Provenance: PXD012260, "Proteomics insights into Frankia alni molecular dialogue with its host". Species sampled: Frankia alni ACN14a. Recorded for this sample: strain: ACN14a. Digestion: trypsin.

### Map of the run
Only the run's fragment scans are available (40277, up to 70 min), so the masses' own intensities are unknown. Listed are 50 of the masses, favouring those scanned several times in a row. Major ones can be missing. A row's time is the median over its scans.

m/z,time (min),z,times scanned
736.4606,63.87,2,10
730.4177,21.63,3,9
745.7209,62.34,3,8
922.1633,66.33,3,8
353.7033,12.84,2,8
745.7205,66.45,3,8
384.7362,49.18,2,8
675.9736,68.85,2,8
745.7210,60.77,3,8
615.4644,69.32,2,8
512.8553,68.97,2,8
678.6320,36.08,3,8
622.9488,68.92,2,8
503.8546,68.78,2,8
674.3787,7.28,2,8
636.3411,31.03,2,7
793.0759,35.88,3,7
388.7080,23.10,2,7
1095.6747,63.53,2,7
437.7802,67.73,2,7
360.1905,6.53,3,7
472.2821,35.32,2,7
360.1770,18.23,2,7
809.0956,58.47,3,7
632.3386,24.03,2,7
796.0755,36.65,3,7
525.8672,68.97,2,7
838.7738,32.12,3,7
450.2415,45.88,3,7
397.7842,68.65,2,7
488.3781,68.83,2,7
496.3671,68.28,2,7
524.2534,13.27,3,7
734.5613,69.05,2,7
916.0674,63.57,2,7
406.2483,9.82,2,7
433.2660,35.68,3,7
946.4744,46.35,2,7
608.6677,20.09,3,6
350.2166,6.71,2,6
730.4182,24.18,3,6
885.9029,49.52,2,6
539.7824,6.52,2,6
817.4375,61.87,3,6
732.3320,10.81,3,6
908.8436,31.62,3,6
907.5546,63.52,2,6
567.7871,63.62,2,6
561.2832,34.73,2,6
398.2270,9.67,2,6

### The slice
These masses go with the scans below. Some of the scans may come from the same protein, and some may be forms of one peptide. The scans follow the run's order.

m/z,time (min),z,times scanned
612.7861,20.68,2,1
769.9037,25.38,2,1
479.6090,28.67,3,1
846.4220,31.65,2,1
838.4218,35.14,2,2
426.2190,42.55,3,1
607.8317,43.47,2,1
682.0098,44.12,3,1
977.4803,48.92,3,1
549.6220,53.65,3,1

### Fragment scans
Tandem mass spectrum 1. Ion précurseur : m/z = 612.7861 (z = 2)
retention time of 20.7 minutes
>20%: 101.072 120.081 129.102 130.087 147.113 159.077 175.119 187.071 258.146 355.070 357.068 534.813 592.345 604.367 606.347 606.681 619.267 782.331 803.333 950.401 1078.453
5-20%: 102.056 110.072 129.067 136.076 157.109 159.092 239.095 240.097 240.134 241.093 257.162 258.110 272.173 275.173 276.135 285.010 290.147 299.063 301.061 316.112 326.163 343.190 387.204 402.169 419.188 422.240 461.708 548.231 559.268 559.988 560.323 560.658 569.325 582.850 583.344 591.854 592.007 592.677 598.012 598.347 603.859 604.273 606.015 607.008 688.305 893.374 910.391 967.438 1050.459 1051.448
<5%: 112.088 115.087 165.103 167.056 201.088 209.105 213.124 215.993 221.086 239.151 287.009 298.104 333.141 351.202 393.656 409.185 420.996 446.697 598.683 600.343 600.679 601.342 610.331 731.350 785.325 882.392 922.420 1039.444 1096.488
Potential peptides:
#1 WRSEEDFQK - secure
Protein: PE-PGRS family protein PE_PGRS54 (FRAAL6064, Q0RCY6)
Peak assignments: imm(Q) = 101.072, imm(E) = 102.056, imm(R-NH3) = 112.088, imm(F) = 120.081, y1-H2O+ = 129.102, y1-NH3+ = 130.087, y1+ = 147.113, imm(W) = 159.092, y2-H2O+ = 257.162, y2-NH3+ = 258.146, y2+ = 275.173, b2-NH3+ = 326.163, b2+ = 343.190, b6-NH3++ = 393.656, b6++ = 402.169, y3+ = 422.240, b4+ = 559.268, p-NH3++ = 604.273, b5+ = 688.305, b6-H2O+ = 785.325, b6+ = 803.333, y7+ = 882.392, b7+ = 950.401, a8+ = 1050.459, b8+ = 1078.453

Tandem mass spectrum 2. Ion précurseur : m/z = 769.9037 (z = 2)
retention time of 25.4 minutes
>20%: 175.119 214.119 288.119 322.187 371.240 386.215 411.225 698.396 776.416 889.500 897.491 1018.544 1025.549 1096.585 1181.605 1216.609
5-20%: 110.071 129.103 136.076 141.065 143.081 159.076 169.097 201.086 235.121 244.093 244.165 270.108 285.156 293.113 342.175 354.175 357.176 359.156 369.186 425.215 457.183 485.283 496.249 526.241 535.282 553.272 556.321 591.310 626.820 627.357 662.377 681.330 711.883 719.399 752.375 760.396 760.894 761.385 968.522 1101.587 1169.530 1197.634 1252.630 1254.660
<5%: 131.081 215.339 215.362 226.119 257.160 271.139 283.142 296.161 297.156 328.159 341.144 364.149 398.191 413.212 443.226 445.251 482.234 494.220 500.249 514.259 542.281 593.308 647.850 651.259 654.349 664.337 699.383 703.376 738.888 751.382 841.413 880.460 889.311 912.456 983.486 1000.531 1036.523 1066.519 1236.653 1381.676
Potential peptides:
#1 AAAAGTAGAQAAAAVPGGR - secure
Protein: Uncharacterized protein (FRAAL2880, Q0RLT0)
Peak assignments: b2+ = 143.081, y1+ = 175.119, b3+ = 214.119, a4+ = 257.160, internal-AQA = 271.139, b4+ = 285.156, internal-AGAQ = 328.159, b5+ = 342.175, y4-NH3+ = 369.186, y4+ = 386.215, b6-H2O+ = 425.215, b6+ = 443.226, y5+ = 485.283, b7-H2O+ = 496.249, b7+ = 514.259, b8-H2O+ = 553.272, y6+ = 556.321, y7+ = 627.357, y16-H2O++ = 654.349, y8+ = 698.396, b10-H2O+ = 752.375, p-H2O++ = 760.894, p-NH3++ = 761.385, b11+ = 841.413, y10-NH3+ = 880.460, y10+ = 897.491, b12+ = 912.456, y11+ = 968.522, b13+ = 983.486, y12+ = 1025.549, b14-H2O+ = 1036.523, y13+ = 1096.585, y14+ = 1197.634, y15-H2O+ = 1236.653, y15+ = 1254.660

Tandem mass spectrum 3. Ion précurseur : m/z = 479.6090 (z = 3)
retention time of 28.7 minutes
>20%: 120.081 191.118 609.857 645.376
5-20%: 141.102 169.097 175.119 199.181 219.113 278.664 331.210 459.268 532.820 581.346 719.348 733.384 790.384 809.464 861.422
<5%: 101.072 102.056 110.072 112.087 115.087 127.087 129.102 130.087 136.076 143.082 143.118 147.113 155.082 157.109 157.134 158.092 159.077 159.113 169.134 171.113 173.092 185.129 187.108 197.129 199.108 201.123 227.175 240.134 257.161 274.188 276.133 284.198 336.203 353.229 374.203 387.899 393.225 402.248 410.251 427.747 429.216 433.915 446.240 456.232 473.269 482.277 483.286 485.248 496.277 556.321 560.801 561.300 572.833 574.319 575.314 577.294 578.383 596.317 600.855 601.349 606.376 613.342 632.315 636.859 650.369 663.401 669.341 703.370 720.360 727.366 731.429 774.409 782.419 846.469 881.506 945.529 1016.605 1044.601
Potential peptides:
#1 FAGPVRPVGPGGAVR - secure
Protein: Uncharacterized protein (FRAAL2880, Q0RLT0)
Peak assignments: imm(R-NH3) = 112.087, imm(F) = 120.081, internal-GP-CO = 127.087, internal-AV-CO = 143.118, internal-GP = 155.082, y1-H2O+ = 157.109, y1-NH3+ = 158.092, internal-PV-CO = 169.134, internal-AV = 171.113, y1+ = 175.119, a2+ = 191.118, internal-PV = 197.129, b2+ = 219.113, y2-NH3+ = 257.161, y2+ = 274.188, b3+ = 276.133, y6++ = 278.664, internal-PVR = 353.229, y12+++ = 387.899, y4+ = 402.248, internal-GPVR = 410.251, y5+ = 459.268, y10++ = 483.286, y11++ = 532.820, y6+ = 556.321, y12-NH3++ = 572.833, y12++ = 581.346, y7-NH3+ = 596.317, y13-NH3++ = 601.349, internal-PVRPVG = 606.376, y13++ = 609.857, y7+ = 613.342, y14-NH3++ = 636.859, y14++ = 645.376, y9+ = 809.464, b9+ = 881.506

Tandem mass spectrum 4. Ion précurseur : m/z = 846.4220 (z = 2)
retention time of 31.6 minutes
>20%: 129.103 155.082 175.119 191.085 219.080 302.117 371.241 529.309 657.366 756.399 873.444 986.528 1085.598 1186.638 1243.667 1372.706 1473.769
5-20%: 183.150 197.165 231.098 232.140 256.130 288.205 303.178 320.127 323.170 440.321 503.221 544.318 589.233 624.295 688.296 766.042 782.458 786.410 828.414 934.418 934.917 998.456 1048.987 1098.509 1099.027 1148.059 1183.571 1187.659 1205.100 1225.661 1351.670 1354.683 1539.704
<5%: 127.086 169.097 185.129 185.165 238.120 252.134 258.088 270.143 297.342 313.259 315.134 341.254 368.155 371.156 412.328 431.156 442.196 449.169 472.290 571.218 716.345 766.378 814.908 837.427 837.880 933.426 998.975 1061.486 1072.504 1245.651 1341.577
Potential peptides:
#1 M(+15.99)ATEGTVLSEQGTPVR - probable
Protein: 5-oxoprolinase subunit A (pxpA, Q0RG42)
Peak assignments: b2-CH4SO+ = 155.082, y1+ = 175.119, a2+ = 191.085, b2+ = 219.080, internal-TE = 231.098, b3-CH4SO+ = 256.130, b3-H2O+ = 302.117, b3+ = 320.127, y3+ = 371.241, b4-H2O+ = 431.156, b5-CH4SO+ = 442.196, b4+ = 449.169, y4+ = 472.290, y5+ = 529.309, b6-H2O+ = 589.233, y6+ = 657.366, b7-H2O+ = 688.296, y7+ = 786.410, y8+ = 873.444, y9+ = 986.528, y10+ = 1085.598, y11+ = 1186.638, y12-H2O+ = 1225.661, y12+ = 1243.667, y13+ = 1372.706

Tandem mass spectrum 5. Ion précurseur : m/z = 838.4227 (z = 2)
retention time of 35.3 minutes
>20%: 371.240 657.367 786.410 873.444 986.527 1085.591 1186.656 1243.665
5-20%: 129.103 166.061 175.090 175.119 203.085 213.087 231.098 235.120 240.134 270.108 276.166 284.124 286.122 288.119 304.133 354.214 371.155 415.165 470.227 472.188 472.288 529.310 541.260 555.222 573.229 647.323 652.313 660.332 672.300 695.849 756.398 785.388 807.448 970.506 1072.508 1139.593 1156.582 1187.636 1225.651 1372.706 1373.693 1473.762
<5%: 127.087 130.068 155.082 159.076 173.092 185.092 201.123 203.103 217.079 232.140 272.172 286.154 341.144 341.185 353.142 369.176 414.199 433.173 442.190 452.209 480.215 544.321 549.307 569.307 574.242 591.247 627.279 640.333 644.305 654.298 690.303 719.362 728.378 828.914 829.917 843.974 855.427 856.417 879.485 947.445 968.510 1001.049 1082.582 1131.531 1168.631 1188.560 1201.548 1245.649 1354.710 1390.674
Against scan 4, this peptide measures about 16.00 Da lighter. Shared peaks include that scan's y5+, y6+, y7+, y8+, y9+, y10+, y12+ and y13+. Shifted by that mass: that scan's b2+ to 203.085, b3+ to 304.133, b4+ to 433.173.
Potential peptides:
#1 MATEGTVLSEQGTPVR - secure
Protein: 5-oxoprolinase subunit A (pxpA, Q0RG42)
Peak assignments: internal-AT-H2O = 155.082, internal-GT = 159.076, internal-AT = 173.092, a2+ = 175.090, y1+ = 175.119, internal-TV = 201.123, b2+ = 203.085, internal-TE-CO = 203.103, internal-TE-H2O = 213.087, internal-TE = 231.098, internal-TEG-H2O = 270.108, b3-H2O+ = 286.122, internal-TEG = 288.119, b3+ = 304.133, y3-NH3+ = 354.214, y3+ = 371.240, b4-H2O+ = 415.165, b4+ = 433.173, b5-H2O+ = 472.188, y4+ = 472.288, y5+ = 529.310, b6-H2O+ = 573.229, b6+ = 591.247, y6+ = 657.367, b7-H2O+ = 672.300, y14-H2O++ = 728.378, b8-H2O+ = 785.388, y7+ = 786.410, y8-H2O+ = 855.427, y8-NH3+ = 856.417, y8+ = 873.444, y9-H2O+ = 968.510, y9+ = 986.527, y10+ = 1085.591, y11-H2O+ = 1168.631, y12-H2O+ = 1225.651, y12+ = 1243.665, y13+ = 1372.706, y14+ = 1473.762

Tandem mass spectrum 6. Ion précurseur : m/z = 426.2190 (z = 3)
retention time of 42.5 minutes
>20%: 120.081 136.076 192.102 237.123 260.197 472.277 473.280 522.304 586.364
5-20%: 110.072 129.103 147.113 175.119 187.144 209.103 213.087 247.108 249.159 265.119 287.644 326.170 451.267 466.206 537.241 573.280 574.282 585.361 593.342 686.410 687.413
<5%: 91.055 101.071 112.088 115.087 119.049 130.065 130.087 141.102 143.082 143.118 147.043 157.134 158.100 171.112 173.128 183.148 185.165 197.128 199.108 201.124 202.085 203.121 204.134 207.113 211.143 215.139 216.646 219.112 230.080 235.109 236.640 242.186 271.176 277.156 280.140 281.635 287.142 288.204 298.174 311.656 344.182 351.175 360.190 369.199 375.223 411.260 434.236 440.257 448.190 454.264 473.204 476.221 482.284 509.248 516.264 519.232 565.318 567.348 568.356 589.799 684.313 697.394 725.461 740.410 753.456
Potential peptides:
#1 HAAADAFAAYLR - secure
Protein: VWFA domain-containing protein (FRAAL0704, Q0RST1)
Peak assignments: imm(H) = 110.072, imm(R-NH3) = 112.088, internal-AA-CO = 115.087, imm(F) = 120.081, imm(Y) = 136.076, internal-AA = 143.082, y1+ = 175.119, internal-AY-CO = 207.113, b2+ = 209.103, internal-AF = 219.112, internal-AY = 235.109, internal-YL-CO = 249.159, y2-NH3+ = 271.176, internal-YL = 277.156, b3+ = 280.140, y2+ = 288.204, b4+ = 351.175, y3-NH3+ = 434.236, b5-H2O+ = 448.190, y3+ = 451.267, b5+ = 466.206, a6+ = 509.248, b6-H2O+ = 519.232, y4+ = 522.304, b6+ = 537.241, y5+ = 593.342, b7+ = 684.313, y6+ = 740.410

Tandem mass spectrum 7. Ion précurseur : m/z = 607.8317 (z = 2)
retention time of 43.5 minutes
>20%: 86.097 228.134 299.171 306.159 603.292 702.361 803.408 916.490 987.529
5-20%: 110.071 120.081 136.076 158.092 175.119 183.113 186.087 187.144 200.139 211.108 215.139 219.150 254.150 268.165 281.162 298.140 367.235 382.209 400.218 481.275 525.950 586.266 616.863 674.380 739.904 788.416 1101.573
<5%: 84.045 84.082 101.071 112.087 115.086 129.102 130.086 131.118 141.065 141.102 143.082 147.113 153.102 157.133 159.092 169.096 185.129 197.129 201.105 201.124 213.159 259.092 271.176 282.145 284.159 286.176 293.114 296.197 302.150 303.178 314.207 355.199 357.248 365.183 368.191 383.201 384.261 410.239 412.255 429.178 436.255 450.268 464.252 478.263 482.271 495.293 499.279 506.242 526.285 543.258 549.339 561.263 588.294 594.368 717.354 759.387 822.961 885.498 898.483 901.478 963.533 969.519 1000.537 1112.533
Potential peptides:
#1 INALTVPAEMR - secure
Protein: PE-PGRS family protein PE_PGRS54 (FRAAL6064, Q0RCY6)
Peak assignments: imm(E-H2O) = 84.045, imm(L/I) = 86.097, imm(R-NH3) = 112.087, internal-PA-CO = 141.102, internal-AL-CO = 157.133, y1-NH3+ = 158.092, internal-PA = 169.096, y1+ = 175.119, internal-TV-H2O = 183.113, internal-AL = 185.129, internal-NA = 186.087, internal-LT-CO = 187.144, internal-VP = 197.129, a2+ = 200.139, internal-TV = 201.124, b2-NH3+ = 211.108, internal-LT = 215.139, b2+ = 228.134, internal-VPA = 268.165, a3+ = 271.176, b3-H2O+ = 281.162, b3-NH3+ = 282.145, internal-ALT = 286.176, internal-LTV-H2O = 296.197, internal-PAE = 298.140, b3+ = 299.171, y5++ = 302.150, y2+ = 306.159, internal-LTV = 314.207, a4+ = 384.261, internal-NALT = 400.218, b4+ = 412.255, internal-PAEM = 429.178, b5-H2O+ = 495.293, y4+ = 506.242, y5-NH3+ = 586.266, y5+ = 603.292, y6+ = 702.361, y7+ = 803.408, y8-H2O+ = 898.483, y8+ = 916.490, y9-H2O+ = 969.519, y9+ = 987.529, y10+ = 1101.573

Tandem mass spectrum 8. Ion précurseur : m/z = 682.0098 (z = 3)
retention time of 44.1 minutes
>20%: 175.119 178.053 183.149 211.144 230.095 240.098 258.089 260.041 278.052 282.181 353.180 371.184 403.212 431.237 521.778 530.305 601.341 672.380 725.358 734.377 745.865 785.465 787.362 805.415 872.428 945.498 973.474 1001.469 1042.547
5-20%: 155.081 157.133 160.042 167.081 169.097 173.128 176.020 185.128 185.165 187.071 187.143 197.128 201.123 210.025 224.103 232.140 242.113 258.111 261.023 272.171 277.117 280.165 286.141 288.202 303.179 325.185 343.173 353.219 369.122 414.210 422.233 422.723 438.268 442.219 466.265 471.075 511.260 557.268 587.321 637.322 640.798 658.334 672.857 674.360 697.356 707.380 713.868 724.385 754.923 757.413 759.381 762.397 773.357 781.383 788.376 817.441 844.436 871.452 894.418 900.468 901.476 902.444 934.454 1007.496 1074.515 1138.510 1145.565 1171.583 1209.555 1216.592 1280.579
Potential peptides:
#1 VDARDPAFEPC(+57.02)LAAVQAGR isolated at M+1 - secure
Protein: Uncharacterized protein (FRAAL2880, Q0RLT0)
Peak assignments: y1+ = 175.119, y2+ = 232.140, b3+ = 286.141, y3+ = 303.179, internal-DAR = 343.173, y4-NH3+ = 414.210, y4+ = 431.237, y10++ = 521.778, y5+ = 530.305, b5+ = 557.268, y6+ = 601.341, y7+ = 672.380, b7+ = 725.358, y8+ = 785.465, a8+ = 844.436, b8+ = 872.428, y9+ = 945.498, a9+ = 973.474, b9+ = 1001.469, y10+ = 1042.547, y11+ = 1171.583

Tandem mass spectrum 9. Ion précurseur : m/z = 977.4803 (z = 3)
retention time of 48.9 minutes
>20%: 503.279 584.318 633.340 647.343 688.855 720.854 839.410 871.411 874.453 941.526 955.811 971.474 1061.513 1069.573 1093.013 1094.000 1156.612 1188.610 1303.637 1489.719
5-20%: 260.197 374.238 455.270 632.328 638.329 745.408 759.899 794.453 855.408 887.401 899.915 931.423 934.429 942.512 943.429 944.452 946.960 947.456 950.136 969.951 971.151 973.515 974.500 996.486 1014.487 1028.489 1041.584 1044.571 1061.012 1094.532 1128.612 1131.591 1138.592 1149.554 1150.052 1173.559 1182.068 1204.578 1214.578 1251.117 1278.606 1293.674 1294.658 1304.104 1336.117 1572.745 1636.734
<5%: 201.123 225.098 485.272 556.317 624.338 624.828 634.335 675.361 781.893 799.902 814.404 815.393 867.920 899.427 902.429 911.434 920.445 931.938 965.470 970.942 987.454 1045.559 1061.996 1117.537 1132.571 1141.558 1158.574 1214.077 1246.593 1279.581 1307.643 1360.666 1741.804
Potential peptides: no confident match

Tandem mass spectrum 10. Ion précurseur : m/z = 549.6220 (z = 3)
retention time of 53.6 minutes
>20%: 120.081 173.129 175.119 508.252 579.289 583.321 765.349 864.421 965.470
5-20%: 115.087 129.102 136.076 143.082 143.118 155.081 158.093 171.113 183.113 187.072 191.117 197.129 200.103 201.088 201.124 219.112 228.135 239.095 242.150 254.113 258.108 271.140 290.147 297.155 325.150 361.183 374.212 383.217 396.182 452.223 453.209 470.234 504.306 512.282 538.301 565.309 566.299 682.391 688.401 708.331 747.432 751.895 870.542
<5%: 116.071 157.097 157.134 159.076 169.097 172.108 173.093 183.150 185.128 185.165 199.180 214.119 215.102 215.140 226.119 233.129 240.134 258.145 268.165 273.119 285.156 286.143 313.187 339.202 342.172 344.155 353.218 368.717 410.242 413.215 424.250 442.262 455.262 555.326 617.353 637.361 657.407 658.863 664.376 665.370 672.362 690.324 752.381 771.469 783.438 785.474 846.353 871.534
Potential peptides:
#1 QAAAAGLVTVGEAFADR - secure
Protein: 5-oxoprolinase subunit A (pxpA, Q0RG42)
Peak assignments: internal-AA-CO = 115.087, imm(F) = 120.081, internal-VG-CO = 129.102, internal-AA = 143.082, internal-GL-CO = 143.118, internal-VG = 157.097, y1-NH3+ = 158.093, internal-GE-CO = 159.076, internal-GL = 171.113, a2+ = 172.108, internal-EA-CO = 173.093, internal-VT-CO = 173.129, y1+ = 175.119, internal-VT-H2O = 183.113, internal-GE = 187.072, internal-AF-CO = 191.117, b2+ = 200.103, internal-EA = 201.088, internal-VT = 201.124, internal-AAA = 214.119, internal-AF = 219.112, internal-TVG-H2O = 240.134, internal-AGL = 242.150, b3-NH3+ = 254.113, internal-GEA = 258.108, internal-TVG = 258.145, b3+ = 271.140, y2-NH3+ = 273.119, internal-AAAA = 285.156, y2+ = 290.147, internal-AAGL = 313.187, b4-NH3+ = 325.150, y3-NH3+ = 344.155, y3+ = 361.183, b5+ = 413.215, b6-H2O+ = 452.223, b6-NH3+ = 453.209, b6+ = 470.234, y4+ = 508.252, a7+ = 555.326, b7-H2O+ = 565.309, b7-NH3+ = 566.299, y5+ = 579.289, b7+ = 583.321, b8-H2O+ = 664.376, b8+ = 682.391, y6-H2O+ = 690.324, y6+ = 708.331, y7+ = 765.349, b9+ = 783.438, y8+ = 864.421, y9+ = 965.470

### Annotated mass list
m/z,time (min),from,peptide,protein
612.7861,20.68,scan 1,WRSEEDFQK,PE-PGRS family protein PE_PGRS54 (Q0RCY6)
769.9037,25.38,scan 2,AAAAGTAGAQAAAAVPGGR,Uncharacterized protein (Q0RLT0)
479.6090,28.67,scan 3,FAGPVRPVGPGGAVR,Uncharacterized protein (Q0RLT0)
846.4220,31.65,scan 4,M(+15.99)ATEGTVLSEQGTPVR,pxpA
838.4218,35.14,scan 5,MATEGTVLSEQGTPVR,pxpA
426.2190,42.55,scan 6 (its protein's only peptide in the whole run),HAAADAFAAYLR,VWFA domain-containing protein (Q0RST1) (rests on one peptide)
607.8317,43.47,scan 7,INALTVPAEMR,PE-PGRS family protein PE_PGRS54 (Q0RCY6)
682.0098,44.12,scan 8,VDARDPAFEPC(+57.02)LAAVQAGR isolated at M+1,Uncharacterized protein (Q0RLT0)
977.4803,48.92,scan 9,unlabelled,-
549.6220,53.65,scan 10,QAAAAGLVTVGEAFADR,pxpA

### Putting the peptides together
- Scans 1 and 7: 2 peptides of PE-PGRS family protein PE_PGRS54 (FRAAL6064, Q0RCY6). These scans cover residues 39-49 and 90-98 of its 189 residues.
- Scans 2, 3 and 8: 3 peptides of Uncharacterized protein (FRAAL2880, Q0RLT0). These scans cover residues 180-198, 249-263 and 385-403 of its 403 residues.
- Scans 4, 5 and 10: 2 peptides of 5-oxoprolinase subunit A (pxpA, Q0RG42). These scans cover residues 165-181 and 212-227 of its 264 residues.